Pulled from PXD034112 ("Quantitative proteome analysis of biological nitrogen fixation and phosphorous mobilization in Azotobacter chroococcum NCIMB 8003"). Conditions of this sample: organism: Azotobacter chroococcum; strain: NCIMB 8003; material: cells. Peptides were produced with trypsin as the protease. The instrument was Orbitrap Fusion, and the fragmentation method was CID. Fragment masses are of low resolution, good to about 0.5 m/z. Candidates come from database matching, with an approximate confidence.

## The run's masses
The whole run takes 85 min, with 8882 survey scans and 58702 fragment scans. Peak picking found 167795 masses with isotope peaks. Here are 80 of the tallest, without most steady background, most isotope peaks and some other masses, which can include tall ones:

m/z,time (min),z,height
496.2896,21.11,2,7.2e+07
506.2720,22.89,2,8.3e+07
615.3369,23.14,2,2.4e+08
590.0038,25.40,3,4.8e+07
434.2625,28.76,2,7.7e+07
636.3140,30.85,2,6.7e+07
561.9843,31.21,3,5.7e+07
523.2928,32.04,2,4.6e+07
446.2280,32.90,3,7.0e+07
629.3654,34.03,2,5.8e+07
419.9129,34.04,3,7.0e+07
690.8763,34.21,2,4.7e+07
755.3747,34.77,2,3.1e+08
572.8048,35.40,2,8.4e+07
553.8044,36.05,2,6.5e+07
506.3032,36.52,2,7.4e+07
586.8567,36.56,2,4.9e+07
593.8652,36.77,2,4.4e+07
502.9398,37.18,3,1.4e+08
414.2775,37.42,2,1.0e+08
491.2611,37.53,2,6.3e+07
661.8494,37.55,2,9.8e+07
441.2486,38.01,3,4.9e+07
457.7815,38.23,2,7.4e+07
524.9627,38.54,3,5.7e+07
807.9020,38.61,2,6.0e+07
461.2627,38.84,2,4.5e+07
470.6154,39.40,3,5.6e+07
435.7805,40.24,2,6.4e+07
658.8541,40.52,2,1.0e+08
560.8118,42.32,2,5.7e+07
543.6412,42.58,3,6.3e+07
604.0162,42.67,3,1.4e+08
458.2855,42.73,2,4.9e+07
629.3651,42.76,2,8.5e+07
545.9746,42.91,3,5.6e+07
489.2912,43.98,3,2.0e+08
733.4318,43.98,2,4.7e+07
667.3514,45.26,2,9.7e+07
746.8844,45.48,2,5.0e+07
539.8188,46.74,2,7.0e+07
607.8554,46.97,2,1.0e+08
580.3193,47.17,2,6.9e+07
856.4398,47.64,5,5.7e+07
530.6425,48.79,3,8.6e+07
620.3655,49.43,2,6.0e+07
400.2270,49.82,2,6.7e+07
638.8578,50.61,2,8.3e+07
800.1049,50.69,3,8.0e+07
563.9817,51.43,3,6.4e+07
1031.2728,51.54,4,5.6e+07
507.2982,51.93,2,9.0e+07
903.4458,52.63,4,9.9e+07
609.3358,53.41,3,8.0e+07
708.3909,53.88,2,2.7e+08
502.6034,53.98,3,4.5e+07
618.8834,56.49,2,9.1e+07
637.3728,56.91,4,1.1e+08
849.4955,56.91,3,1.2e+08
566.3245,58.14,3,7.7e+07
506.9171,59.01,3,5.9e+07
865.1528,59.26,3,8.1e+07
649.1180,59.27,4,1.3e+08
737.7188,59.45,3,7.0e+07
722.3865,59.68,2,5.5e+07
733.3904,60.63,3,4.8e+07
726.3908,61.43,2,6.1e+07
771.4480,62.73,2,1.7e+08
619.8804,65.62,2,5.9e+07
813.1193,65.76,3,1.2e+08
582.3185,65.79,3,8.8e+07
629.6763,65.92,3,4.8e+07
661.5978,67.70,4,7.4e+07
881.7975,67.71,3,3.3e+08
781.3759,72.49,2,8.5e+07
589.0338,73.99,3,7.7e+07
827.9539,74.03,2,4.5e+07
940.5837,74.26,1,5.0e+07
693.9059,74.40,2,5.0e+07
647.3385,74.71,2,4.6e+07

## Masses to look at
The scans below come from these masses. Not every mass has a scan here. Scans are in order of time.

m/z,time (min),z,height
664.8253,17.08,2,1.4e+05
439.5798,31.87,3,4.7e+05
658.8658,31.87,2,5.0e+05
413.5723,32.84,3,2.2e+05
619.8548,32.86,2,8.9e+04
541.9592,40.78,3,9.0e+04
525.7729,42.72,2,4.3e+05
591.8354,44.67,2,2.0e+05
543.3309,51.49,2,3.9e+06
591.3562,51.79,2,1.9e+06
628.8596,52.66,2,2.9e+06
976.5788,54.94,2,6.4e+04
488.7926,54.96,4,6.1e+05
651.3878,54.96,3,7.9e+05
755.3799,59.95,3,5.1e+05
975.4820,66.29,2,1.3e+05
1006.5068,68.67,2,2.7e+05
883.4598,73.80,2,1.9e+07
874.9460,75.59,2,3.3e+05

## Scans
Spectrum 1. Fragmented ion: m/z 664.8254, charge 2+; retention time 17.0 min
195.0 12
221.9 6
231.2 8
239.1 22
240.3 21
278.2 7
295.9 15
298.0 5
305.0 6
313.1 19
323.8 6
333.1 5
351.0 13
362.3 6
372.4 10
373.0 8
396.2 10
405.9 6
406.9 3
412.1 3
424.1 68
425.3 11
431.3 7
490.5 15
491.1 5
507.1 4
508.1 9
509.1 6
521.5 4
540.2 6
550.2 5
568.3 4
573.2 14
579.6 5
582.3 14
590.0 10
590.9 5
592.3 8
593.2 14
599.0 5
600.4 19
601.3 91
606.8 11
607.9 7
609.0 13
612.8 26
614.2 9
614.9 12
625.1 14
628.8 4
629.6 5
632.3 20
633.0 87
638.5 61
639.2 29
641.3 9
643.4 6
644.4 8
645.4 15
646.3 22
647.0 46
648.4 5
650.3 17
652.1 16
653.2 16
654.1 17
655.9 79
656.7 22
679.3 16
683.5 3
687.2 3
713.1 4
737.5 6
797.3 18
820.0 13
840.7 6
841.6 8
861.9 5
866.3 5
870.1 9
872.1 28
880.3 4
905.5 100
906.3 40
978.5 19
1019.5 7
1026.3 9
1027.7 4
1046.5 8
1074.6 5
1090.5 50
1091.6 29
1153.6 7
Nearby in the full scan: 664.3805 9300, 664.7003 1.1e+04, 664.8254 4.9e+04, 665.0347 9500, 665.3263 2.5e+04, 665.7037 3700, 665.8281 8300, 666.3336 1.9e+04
Peptide: THGQPASPTTM[+15.9949]GK
ID confidence: 99%
Labelled peaks: 351.0 is y3+ | 650.3 is y6+ | 905.5 is y9+ | 1090.5 is y11+ | 614.2 is y12++ | 239.1 is b2+ | 424.1 is b4+ | 592.3 is b6+ | 679.3 is b7+ | 978.5 is b10+ | 333.1 is y3-H2O+ | 632.3 is y6-H2O+ | 278.2 is b3-H2O+ | 396.2 is a4+ | 655.9 is parent-H2O++ | 906.3 is y9+ M+1 | 1091.6 is y11+ M+1

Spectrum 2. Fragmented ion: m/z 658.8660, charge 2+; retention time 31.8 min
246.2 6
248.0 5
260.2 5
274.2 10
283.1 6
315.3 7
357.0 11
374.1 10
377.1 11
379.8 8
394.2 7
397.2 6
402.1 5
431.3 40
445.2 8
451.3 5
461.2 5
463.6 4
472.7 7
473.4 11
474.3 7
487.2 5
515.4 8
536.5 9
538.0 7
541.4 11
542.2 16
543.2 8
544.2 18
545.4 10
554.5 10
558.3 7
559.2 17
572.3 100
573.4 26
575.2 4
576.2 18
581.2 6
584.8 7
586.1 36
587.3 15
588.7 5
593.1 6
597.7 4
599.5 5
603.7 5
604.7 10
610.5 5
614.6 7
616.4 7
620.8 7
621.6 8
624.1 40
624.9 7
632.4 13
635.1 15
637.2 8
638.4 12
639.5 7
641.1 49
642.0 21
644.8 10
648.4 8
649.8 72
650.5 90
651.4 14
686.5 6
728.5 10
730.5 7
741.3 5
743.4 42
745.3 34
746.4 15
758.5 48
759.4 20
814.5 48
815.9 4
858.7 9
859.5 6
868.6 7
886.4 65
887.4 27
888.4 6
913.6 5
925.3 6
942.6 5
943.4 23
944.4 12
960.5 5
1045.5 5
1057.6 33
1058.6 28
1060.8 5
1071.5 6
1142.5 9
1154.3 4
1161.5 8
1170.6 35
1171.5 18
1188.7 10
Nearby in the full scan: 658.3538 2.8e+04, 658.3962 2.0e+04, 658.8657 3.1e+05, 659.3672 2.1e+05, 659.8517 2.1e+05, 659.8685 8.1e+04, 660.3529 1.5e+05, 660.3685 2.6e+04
Peptide: RTGSAVWQGNLK
ID confidence: 99%
Labelled peaks: 260.2 is y2+ | 431.3 is y4+ | 559.2 is y5+ | 745.3 is y6+ | 315.3 is b3+ | 402.1 is b4+ | 473.4 is b5+ | 572.3 is b6+ | 758.5 is b7+ | 379.8 is b7++ | 886.4 is b8+ | 943.4 is b9+ | 1057.6 is b10+ | 1170.6 is b11+ | 586.1 is b11++ | 541.4 is y5-H2O+ | 542.2 is y5-NH3+ | 728.5 is y6-NH3+ | 741.3 is b7-NH3+ | 868.6 is b8-H2O+ | 445.2 is a5+ | 374.1 is y3+ or a4+ | 1142.5 is y11-H2O+ or a11+ | 649.8 is parent-H2O++ | 573.4 is b6+ M+1 | 746.4 is y6+ M+1 | 759.4 is b7+ M+1 | 887.4 is b8+ M+1 | 944.4 is b9+ M+1 | 1171.5 is b11+ M+1

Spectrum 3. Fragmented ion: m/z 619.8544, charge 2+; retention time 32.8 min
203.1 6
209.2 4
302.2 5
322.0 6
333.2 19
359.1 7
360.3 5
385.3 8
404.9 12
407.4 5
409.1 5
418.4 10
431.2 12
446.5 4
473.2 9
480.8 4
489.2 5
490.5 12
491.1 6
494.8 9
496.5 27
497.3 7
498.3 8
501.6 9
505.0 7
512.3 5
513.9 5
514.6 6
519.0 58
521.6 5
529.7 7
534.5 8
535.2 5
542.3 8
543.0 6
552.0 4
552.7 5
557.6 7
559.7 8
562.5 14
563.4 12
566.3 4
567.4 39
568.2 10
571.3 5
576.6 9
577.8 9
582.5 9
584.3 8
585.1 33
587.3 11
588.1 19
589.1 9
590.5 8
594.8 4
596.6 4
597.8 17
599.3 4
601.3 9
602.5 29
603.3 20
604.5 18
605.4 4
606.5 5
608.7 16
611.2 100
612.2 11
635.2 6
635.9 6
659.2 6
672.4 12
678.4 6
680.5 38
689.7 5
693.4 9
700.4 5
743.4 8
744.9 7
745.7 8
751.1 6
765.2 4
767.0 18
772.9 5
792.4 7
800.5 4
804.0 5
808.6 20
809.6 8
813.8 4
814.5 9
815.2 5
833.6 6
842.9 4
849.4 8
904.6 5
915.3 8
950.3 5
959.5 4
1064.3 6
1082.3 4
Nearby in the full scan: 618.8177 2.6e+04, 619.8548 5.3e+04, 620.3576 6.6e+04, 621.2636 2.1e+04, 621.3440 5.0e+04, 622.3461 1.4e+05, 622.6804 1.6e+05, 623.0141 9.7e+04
Peptide: SDVEKIAHLAR
ID confidence: 99%
Labelled peaks: 496.5 is y4+ | 567.4 is y5+ | 680.5 is y6+ | 808.6 is y7+ | 404.9 is y7++ | 519.0 is y9++ | 576.6 is y10++ | 203.1 is b2+ | 302.2 is b3+ | 431.2 is b4+ | 672.4 is b6+ | 743.4 is b7+ | 542.3 is b5-NH3+ | 611.2 is parent-H2O++ | 497.3 is y4+ M+1 | 568.2 is y5+ M+1 | 809.6 is y7+ M+1

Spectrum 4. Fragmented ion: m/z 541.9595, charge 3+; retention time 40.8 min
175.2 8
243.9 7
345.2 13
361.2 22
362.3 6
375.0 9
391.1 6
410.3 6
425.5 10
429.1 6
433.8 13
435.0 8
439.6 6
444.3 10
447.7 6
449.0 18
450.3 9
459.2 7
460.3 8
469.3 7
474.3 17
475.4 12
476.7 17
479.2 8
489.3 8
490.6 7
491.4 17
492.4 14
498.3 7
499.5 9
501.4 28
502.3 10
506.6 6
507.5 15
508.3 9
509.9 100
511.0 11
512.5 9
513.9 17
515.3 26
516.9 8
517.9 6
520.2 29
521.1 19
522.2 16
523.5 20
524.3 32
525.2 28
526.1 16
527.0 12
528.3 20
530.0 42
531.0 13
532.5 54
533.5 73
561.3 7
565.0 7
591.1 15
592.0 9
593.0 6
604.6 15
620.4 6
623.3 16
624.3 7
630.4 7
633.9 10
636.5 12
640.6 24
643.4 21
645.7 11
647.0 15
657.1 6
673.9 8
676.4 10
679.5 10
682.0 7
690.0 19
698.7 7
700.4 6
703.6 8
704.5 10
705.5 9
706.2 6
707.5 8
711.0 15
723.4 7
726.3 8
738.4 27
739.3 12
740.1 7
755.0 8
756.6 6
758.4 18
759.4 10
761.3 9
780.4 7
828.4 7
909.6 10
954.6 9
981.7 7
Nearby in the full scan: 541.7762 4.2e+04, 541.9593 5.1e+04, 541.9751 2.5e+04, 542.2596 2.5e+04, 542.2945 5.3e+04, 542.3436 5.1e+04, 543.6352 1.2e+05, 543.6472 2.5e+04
Peptide: MRELIDKDYDVVK
ID confidence: 99%
Labelled peaks: 345.2 is y3+ | 460.3 is y4+ | 623.3 is y5+ | 738.4 is y6+ | 433.8 is y7++ | 981.7 is y8+ | 491.4 is y8++ | 604.6 is y10++ | 643.4 is b5+ | 758.4 is b6+ | 501.4 is b8++ | 640.6 is b10++ | 690.0 is b11++ | 624.3 is y5+ M+1 | 759.4 is b6+ M+1

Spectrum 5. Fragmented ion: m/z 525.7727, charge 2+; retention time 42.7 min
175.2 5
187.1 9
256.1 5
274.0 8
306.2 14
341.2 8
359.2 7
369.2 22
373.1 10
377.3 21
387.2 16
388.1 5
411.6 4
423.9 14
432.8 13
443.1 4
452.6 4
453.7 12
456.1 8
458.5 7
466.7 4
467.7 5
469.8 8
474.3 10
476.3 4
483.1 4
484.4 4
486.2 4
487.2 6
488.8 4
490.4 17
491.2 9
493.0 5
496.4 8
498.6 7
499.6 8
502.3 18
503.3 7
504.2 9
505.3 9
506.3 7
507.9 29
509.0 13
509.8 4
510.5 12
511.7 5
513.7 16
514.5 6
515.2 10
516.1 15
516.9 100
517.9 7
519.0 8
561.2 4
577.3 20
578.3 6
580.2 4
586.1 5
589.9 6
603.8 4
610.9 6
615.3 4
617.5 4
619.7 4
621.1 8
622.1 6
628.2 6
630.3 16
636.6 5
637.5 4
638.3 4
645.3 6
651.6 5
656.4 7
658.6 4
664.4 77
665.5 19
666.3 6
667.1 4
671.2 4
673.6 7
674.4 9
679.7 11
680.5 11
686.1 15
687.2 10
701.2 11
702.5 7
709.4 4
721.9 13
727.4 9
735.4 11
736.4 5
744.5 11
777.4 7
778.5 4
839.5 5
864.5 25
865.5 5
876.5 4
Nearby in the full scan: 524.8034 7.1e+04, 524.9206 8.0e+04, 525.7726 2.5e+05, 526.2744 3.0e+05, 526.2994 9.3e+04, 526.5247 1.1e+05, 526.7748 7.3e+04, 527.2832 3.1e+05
Peptide: GESISSIAMR
ID confidence: 99%
Labelled peaks: 175.2 is y1+ | 306.2 is y2+ | 377.3 is y3+ | 490.4 is y4+ | 577.3 is y5+ | 664.4 is y6+ | 777.4 is y7+ | 864.5 is y8+ | 432.8 is y8++ | 187.1 is b2+ | 274.0 is b3+ | 387.2 is b4+ | 474.3 is b5+ | 674.4 is b7+ | 876.5 is b9+ | 256.1 is b3-H2O+ | 369.2 is b4-H2O+ | 656.4 is b7-H2O+ | 727.4 is b8-H2O+ | 516.9 is parent-H2O++ | 388.1 is b4+ M+1 | 578.3 is y5+ M+1 | 665.5 is y6+ M+1 | 778.5 is y7+ M+1 | 865.5 is y8+ M+1

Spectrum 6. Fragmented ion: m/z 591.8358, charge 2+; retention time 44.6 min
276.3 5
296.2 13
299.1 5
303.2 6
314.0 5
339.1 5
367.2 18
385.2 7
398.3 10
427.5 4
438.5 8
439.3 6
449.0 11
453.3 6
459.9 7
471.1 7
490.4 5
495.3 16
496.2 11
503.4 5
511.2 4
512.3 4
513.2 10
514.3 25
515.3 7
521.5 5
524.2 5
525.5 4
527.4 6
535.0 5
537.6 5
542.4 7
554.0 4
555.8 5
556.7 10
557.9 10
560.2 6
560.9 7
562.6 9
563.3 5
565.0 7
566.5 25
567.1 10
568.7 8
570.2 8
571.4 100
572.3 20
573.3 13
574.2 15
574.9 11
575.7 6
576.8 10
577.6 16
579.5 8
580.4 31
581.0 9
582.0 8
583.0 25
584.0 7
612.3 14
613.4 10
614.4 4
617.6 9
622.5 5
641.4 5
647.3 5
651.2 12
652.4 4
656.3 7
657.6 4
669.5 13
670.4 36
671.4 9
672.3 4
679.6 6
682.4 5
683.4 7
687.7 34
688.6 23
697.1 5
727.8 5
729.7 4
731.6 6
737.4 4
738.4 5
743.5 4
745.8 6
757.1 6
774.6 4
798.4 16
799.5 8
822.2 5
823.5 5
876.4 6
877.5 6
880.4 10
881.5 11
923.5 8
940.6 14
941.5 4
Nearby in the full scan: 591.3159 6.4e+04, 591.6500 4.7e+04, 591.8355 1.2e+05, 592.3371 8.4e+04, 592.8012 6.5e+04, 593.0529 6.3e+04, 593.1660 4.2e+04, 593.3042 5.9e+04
Peptide: EIAAQVGPELR
ID confidence: 99%
Labelled peaks: 514.3 is y4+ | 571.4 is y5+ | 670.4 is y6+ | 798.4 is y7+ | 940.6 is y9+ | 385.2 is b4+ | 513.2 is b5+ | 612.3 is b6+ | 669.5 is b7+ | 923.5 is y9-NH3+ | 296.2 is b3-H2O+ | 367.2 is b4-H2O+ | 495.3 is b5-H2O+ | 583.0 is parent-H2O++ | 515.3 is y4+ M+1 | 572.3 is y5+ M+1 | 671.4 is y6+ M+1 | 799.5 is y7+ M+1 | 941.5 is y9+ M+1

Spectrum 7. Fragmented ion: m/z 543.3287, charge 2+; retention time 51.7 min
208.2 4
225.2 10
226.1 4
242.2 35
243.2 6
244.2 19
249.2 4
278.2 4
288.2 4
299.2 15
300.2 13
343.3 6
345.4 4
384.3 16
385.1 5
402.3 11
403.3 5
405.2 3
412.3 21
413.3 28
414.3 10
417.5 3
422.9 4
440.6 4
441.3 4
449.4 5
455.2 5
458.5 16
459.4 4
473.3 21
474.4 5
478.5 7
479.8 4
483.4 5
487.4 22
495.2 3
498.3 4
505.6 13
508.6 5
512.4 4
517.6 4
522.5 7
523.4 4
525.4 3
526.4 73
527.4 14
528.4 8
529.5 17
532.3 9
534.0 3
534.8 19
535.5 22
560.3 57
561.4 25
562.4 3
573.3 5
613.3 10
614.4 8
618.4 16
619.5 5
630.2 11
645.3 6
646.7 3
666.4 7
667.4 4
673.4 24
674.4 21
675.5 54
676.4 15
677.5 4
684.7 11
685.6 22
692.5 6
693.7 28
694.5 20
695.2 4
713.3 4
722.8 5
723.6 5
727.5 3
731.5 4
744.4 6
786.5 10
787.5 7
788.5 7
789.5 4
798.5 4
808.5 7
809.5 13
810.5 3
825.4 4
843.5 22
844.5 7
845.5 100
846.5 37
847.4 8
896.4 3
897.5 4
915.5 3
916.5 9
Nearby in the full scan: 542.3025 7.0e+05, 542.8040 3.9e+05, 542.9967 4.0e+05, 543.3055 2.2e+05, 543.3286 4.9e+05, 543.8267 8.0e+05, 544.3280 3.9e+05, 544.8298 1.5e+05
Peptide: AVELISANLR
ID confidence: 90%
Labelled peaks: 288.2 is y2+ | 402.3 is y3+ | 473.3 is y4+ | 560.3 is y5+ | 673.4 is y6+ | 786.5 is y7+ | 915.5 is y8+ | 458.5 is y8++ | 300.2 is b3+ | 413.3 is b4+ | 526.4 is b5+ | 613.3 is b6+ | 798.5 is b8+ | 384.3 is y3-H2O+ | 666.4 is b7-H2O+ | 385.1 is y3-H2O+ M+1 | 414.3 is b4+ M+1 | 474.4 is y4+ M+1 | 527.4 is b5+ M+1 | 561.4 is y5+ M+1 | 667.4 is b7-H2O+ M+1

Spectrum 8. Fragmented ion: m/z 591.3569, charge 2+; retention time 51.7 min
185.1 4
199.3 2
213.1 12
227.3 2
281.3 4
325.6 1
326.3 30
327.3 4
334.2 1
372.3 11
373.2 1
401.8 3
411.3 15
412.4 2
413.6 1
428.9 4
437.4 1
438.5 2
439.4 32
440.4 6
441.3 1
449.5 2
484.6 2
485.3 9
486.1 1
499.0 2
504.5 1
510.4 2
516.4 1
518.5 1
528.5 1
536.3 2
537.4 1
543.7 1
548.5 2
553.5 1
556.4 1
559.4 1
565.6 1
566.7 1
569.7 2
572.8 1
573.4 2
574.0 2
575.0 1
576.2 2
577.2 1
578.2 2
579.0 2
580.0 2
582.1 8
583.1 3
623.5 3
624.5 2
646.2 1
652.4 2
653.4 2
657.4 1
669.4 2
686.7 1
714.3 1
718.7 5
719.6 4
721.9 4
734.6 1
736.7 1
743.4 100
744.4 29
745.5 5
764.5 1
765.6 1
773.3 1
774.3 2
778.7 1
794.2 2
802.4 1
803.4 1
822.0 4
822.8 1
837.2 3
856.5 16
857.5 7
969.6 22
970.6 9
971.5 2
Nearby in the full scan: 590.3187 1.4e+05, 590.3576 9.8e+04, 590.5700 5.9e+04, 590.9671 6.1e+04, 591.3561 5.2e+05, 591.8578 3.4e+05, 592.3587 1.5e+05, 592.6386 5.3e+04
Peptide: IVIIPEENVR
ID confidence: 99%
Labelled peaks: 743.4 is y6+ | 372.3 is y6++ | 856.5 is y7+ | 428.9 is y7++ | 969.6 is y8+ | 485.3 is y8++ | 213.1 is b2+ | 326.3 is b3+ | 439.4 is b4+ | 185.1 is a2+ | 411.3 is a4+ | 440.4 is b4+ M+1 | 744.4 is y6+ M+1 | 857.5 is y7+ M+1 | 970.6 is y8+ M+1

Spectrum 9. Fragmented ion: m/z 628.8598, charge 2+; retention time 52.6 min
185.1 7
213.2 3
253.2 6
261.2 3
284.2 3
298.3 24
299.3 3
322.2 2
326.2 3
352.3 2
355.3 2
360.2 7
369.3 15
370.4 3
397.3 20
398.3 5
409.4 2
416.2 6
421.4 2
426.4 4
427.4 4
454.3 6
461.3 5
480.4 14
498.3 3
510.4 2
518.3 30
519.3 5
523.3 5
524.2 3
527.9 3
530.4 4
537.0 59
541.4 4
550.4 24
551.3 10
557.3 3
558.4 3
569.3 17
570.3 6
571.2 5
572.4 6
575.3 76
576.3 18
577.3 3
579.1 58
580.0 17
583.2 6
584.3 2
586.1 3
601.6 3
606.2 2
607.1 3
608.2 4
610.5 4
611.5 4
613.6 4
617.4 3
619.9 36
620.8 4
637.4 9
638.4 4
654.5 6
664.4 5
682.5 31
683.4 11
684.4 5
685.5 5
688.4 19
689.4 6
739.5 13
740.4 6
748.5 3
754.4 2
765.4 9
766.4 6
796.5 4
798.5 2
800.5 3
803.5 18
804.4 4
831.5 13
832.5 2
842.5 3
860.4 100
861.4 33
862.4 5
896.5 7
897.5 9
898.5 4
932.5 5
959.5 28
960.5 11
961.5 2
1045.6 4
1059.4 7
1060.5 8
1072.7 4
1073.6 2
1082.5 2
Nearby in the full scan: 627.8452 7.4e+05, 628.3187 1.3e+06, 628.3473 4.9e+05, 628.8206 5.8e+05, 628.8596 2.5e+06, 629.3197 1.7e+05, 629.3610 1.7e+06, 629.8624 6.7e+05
Peptide: LALVGDIGGTNAR
ID confidence: 99%
Labelled peaks: 360.2 is y3+ | 461.3 is y4+ | 518.3 is y5+ | 575.3 is y6+ | 688.4 is y7+ | 803.5 is y8+ | 860.4 is y9+ | 959.5 is y10+ | 480.4 is y10++ | 1072.7 is y11+ | 537.0 is y11++ | 185.1 is b2+ | 298.3 is b3+ | 397.3 is b4+ | 454.3 is b5+ | 569.3 is b6+ | 682.5 is b7+ | 739.5 is b8+ | 796.5 is b9+ | 897.5 is b10+ | 557.3 is y6-H2O+ | 842.5 is y9-H2O+ | 664.4 is b7-H2O+ | 369.3 is a4+ | 426.4 is a5+ | 619.9 is parent-H2O++ | 398.3 is b4+ M+1 | 519.3 is y5+ M+1 | 570.3 is b6+ M+1 | 576.3 is y6+ M+1 | 683.4 is b7+ M+1 | 689.4 is y7+ M+1 | 740.4 is b8+ M+1 | 804.4 is y8+ M+1 | 861.4 is y9+ M+1 | 898.5 is b10+ M+1 | 960.5 is y10+ M+1 | 1073.6 is y11+ M+1

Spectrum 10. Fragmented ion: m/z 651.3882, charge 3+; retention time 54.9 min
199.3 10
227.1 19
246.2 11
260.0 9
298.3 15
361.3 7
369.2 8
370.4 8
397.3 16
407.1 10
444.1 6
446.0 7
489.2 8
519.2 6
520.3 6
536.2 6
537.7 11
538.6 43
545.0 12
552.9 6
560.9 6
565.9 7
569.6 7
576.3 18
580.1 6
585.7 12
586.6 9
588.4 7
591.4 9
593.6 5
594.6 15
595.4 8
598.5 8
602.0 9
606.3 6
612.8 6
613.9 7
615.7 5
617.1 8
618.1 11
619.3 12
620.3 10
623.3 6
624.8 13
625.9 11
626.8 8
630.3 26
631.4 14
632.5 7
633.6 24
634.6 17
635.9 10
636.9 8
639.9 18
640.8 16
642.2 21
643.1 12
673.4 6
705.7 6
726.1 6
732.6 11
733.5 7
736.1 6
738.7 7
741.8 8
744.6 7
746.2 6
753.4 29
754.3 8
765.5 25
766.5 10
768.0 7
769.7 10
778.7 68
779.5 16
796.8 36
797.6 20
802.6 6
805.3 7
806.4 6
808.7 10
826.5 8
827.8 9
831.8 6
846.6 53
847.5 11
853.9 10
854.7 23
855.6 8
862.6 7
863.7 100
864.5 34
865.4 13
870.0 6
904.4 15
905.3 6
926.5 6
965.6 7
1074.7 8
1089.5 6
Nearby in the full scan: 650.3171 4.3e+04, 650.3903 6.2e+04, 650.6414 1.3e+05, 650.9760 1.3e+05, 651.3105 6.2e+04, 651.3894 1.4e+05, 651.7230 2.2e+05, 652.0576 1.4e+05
Peptide: LIAVPHDKLTVLYQDVK
ID confidence: 99%
Labelled peaks: 246.2 is y2+ | 361.3 is y3+ | 489.2 is y4+ | 765.5 is y6+ | 864.5 is y7+ | 965.6 is y8+ | 778.7 is y13++ | 863.7 is y15++ | 576.3 is y15+++ | 227.1 is b2+ | 298.3 is b3+ | 397.3 is b4+ | 545.0 is b10++ | 594.6 is b11++ | 732.6 is b13++ | 796.8 is b14++ | 853.9 is b15++ | 199.3 is a2+ or b4++ | 766.5 is y6+ M+1 | 865.4 is y7+ M+1

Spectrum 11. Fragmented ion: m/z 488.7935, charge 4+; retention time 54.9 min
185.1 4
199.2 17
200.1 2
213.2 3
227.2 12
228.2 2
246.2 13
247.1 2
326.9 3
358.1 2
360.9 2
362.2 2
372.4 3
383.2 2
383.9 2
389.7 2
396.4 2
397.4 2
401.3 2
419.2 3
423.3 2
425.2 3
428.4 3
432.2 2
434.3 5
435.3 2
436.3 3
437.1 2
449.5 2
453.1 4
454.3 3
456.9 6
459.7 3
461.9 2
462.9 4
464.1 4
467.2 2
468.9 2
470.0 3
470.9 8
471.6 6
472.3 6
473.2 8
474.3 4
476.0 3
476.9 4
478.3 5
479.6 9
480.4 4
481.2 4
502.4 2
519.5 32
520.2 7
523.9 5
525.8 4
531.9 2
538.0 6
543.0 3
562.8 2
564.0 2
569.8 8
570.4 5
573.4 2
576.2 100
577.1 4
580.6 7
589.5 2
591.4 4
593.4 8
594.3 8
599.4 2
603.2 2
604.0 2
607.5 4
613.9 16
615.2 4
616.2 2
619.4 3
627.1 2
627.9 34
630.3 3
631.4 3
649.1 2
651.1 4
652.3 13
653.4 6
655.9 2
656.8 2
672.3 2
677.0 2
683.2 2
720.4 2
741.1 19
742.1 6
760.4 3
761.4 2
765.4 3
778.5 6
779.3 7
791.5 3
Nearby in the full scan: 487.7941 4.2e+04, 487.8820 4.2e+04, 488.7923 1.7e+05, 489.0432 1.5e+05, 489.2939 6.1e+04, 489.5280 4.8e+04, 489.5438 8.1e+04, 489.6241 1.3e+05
The same neutral mass as scan 10, in a different charge state and at about the same time. Shared peaks include that scan's b2+, y2+, y6+ and y15+++.
Peptide: LIAVPHDKLTVLYQDVK
ID confidence: 95%
Labelled peaks: 246.2 is y2+ | 652.3 is y5+ | 765.4 is y6+ | 519.5 is y13+++ | 576.2 is y15+++ | 613.9 is y16+++ | 227.2 is b2+ | 631.4 is b6+ | 569.8 is b15+++ | 199.2 is a2+ | 653.4 is y5+ M+1

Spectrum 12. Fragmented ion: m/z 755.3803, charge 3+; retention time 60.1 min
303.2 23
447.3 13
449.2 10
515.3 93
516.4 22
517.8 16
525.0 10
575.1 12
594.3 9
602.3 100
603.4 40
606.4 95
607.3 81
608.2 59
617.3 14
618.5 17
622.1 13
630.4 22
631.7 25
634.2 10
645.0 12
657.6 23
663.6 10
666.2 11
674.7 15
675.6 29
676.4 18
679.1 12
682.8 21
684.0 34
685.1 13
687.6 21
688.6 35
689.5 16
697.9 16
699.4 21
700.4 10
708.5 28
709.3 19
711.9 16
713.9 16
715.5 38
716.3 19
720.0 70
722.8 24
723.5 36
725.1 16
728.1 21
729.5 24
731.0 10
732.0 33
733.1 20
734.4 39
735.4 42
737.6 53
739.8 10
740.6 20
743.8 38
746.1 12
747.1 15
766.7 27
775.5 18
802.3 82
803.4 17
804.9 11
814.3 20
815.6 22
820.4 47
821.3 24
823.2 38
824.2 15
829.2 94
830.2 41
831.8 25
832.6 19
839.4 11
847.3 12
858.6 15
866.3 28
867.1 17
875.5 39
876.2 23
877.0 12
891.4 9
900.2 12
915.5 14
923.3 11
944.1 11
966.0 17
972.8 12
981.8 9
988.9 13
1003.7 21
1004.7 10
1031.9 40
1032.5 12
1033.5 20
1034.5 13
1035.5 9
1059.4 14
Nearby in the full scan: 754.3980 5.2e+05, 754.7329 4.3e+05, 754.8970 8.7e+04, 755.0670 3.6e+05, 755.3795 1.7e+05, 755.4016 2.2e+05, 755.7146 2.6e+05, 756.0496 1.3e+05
Peptide: AMPETRIDGFSGSLSLSPDQR
ID confidence: 99%
Labelled peaks: 303.2 is y2+ | 515.3 is y4+ | 602.3 is y5+ | 715.5 is y6+ | 802.3 is y7+ | 915.5 is y8+ | 1059.4 is y10+ | 1031.9 is y19++ | 775.5 is b15++ | 875.5 is b17++ | 732.0 is b14++ or y20+++ | 516.4 is y4+ M+1 | 716.3 is y6+ M+1 | 803.4 is y7+ M+1

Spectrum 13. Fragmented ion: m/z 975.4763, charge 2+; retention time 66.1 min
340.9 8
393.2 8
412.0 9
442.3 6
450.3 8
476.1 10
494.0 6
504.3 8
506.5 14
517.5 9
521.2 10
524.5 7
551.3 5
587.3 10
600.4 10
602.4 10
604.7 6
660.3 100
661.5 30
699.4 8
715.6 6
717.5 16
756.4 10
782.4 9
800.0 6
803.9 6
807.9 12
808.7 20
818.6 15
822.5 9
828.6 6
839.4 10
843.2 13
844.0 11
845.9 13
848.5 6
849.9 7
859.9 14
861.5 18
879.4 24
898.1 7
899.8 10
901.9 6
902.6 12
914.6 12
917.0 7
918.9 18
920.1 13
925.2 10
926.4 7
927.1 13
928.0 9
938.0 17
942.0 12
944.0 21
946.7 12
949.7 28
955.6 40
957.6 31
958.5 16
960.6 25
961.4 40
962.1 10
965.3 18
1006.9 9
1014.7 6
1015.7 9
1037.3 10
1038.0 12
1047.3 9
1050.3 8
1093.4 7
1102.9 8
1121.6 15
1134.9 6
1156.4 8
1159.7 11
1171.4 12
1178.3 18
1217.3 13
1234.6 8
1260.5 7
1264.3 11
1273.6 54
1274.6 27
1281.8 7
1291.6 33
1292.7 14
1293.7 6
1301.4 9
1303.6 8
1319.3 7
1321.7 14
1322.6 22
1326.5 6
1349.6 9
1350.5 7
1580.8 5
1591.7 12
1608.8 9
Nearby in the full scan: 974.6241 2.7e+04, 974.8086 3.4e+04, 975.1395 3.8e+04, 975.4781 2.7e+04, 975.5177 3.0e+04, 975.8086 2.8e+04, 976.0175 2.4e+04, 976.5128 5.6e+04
Peptide: unassigned

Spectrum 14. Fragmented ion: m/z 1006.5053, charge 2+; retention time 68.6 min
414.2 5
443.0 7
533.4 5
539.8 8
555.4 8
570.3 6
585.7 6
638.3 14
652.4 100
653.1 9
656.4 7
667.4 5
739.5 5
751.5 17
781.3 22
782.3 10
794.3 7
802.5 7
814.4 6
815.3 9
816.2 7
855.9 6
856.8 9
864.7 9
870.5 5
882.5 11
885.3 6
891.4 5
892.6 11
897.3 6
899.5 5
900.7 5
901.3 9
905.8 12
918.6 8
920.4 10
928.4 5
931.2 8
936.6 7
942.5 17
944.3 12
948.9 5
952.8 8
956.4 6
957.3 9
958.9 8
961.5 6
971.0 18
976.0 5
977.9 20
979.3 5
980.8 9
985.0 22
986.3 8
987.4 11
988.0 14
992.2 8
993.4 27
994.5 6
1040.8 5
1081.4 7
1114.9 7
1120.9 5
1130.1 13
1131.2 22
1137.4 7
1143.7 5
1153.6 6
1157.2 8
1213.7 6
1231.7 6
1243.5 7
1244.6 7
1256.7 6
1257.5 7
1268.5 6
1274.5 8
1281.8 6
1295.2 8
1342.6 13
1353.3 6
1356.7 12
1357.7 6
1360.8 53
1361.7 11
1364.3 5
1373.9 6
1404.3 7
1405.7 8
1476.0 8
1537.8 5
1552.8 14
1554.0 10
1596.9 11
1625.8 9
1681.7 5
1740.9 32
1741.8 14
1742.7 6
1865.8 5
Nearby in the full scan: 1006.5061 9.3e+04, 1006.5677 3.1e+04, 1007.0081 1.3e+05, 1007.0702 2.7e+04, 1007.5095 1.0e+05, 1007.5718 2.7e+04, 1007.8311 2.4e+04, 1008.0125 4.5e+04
Peptide: ELGC[+57.0215]PVLLEGYEPPADPR
ID confidence: 99%
Labelled peaks: 555.4 is y5+ | 652.4 is y6+ | 781.3 is y7+ | 1356.7 is y12+ | 1552.8 is y14+ | 656.4 is b6+ | 882.5 is b8+ | 1231.7 is b11+ | 1360.8 is b12+ | 1625.8 is b15+ | 1740.9 is b16+ | 638.3 is b6-H2O+ | 751.5 is b7-H2O+ | 1213.7 is b11-H2O+ | 1342.6 is b12-H2O+ | 782.3 is y7+ M+1 | 1357.7 is y12+ M+1 | 1361.7 is b12+ M+1 | 1554.0 is y14+ M+1 | 1741.8 is b16+ M+1

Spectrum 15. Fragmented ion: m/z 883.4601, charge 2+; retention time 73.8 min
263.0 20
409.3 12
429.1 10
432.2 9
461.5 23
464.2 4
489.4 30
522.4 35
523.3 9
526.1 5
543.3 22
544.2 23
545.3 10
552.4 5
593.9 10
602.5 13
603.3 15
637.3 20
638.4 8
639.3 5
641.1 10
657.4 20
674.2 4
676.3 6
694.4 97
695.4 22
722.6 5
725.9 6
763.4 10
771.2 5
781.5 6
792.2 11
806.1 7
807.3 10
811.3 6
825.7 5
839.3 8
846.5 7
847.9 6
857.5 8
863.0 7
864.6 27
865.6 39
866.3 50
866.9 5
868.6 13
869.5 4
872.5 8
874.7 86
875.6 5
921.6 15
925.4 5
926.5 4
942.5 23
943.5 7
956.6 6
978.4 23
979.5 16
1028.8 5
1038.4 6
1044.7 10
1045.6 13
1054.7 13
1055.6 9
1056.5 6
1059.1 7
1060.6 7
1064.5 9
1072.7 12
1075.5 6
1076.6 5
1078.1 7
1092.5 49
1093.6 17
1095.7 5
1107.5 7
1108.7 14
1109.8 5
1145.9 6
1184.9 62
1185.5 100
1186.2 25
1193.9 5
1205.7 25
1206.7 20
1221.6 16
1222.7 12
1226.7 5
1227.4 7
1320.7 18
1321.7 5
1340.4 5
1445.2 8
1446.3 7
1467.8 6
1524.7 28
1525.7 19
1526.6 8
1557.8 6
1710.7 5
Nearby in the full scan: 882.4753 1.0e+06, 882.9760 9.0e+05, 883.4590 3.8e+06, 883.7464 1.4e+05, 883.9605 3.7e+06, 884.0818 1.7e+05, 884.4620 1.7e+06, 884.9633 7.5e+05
Peptide: QIGFDLNNGIGDLYAR
ID confidence: 99%
Labelled peaks: 409.3 is y3+ | 522.4 is y4+ | 637.3 is y5+ | 694.4 is y6+ | 864.6 is y8+ | 978.4 is y9+ | 1092.5 is y10+ | 1205.7 is y11+ | 603.3 is y11++ | 1320.7 is y12+ | 1467.8 is y13+ | 1524.7 is y14+ | 763.4 is y14++ | 674.2 is b6+ | 1072.7 is b10+ | 676.3 is y6-H2O+ | 846.5 is y8-H2O+ | 1075.5 is y10-NH3+ | 429.1 is b4-NH3+ | 543.3 is b5-H2O+ | 544.2 is b5-NH3+ | 657.4 is b6-NH3+ | 942.5 is b9-NH3+ | 1226.7 is b12-H2O+ | 874.7 is parent-H2O++ | 523.3 is y4+ M+1 | 545.3 is b5-NH3+ M+1 | 638.4 is y5+ M+1 | 695.4 is y6+ M+1 | 943.5 is b9-NH3+ M+1 | 979.5 is y9+ M+1 | 1093.6 is y10+ M+1 | 1206.7 is y11+ M+1 | 1321.7 is y12+ M+1 | 1525.7 is y14+ M+1

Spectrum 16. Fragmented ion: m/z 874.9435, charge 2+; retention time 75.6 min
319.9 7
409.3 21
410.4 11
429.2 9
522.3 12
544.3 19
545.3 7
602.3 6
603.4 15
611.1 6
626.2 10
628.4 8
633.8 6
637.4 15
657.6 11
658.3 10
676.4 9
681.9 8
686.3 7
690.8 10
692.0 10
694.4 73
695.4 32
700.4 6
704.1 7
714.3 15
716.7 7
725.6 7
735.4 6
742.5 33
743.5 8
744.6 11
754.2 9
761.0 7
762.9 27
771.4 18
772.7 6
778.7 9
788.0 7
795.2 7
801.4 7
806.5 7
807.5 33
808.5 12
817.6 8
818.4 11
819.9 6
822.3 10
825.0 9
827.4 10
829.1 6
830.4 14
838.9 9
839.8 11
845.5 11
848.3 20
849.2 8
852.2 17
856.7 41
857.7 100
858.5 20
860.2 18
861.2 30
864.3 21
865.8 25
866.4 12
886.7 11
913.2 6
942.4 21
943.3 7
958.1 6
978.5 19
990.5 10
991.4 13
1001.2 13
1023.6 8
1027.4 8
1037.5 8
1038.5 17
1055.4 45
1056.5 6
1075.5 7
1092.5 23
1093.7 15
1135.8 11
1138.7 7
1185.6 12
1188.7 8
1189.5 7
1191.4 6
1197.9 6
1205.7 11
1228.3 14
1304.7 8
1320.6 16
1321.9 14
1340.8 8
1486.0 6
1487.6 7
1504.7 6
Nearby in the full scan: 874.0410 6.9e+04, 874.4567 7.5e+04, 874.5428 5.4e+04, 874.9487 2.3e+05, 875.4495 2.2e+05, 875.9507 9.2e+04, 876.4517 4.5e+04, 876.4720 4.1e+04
Relative to scan 15, this peptide measures about 17.03 Da lighter. The peaks in common include scan 15's y6+, y8+, y9+, y10+, y11+, y11++, y12+ and y14++. Moved by the same mass: that scan's b6+ to 657.6, b10+ to 1055.4.
Peptide: [-17.0265]-QIGFDLNNGIGDLYAR
ID confidence: 99%
Labelled peaks: 409.3 is y3+ | 522.3 is y4+ | 637.4 is y5+ | 694.4 is y6+ | 807.5 is y7+ | 864.3 is y8+ | 978.5 is y9+ | 1092.5 is y10+ | 1205.7 is y11+ | 603.4 is y11++ | 1320.6 is y12+ | 762.9 is y14++ | 429.2 is b4+ | 544.3 is b5+ | 657.6 is b6+ | 771.4 is b7+ | 942.4 is b9+ | 1055.4 is b10+ | 1340.8 is b13+ | 676.4 is y6-H2O+ | 1075.5 is y10-NH3+ | 1188.7 is y11-NH3+ | 1037.5 is b10-H2O+ | 1038.5 is b10-NH3+ | 865.8 is parent-H2O++ | 545.3 is b5+ M+1 | 695.4 is y6+ M+1 | 808.5 is y7+ M+1 | 943.3 is b9+ M+1 | 1056.5 is b10+ M+1 | 1093.7 is y10+ M+1

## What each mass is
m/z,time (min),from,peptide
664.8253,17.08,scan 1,THGQPASPTTM[+15.9949]GK
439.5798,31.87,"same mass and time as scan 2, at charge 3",RTGSAVWQGNLK
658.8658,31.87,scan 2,RTGSAVWQGNLK
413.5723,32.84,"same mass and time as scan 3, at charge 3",SDVEKIAHLAR
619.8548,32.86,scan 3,SDVEKIAHLAR
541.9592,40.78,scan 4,MRELIDKDYDVVK
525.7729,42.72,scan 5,GESISSIAMR
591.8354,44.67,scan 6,EIAAQVGPELR
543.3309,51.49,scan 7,AVELISANLR
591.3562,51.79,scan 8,IVIIPEENVR
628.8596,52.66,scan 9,LALVGDIGGTNAR
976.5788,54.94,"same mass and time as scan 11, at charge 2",LIAVPHDKLTVLYQDVK
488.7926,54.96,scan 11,LIAVPHDKLTVLYQDVK
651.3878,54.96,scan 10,LIAVPHDKLTVLYQDVK
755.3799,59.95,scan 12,AMPETRIDGFSGSLSLSPDQR
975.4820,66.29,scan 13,unknown
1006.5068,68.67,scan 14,ELGC[+57.0215]PVLLEGYEPPADPR
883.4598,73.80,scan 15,QIGFDLNNGIGDLYAR
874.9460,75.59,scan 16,[-17.0265]-QIGFDLNNGIGDLYAR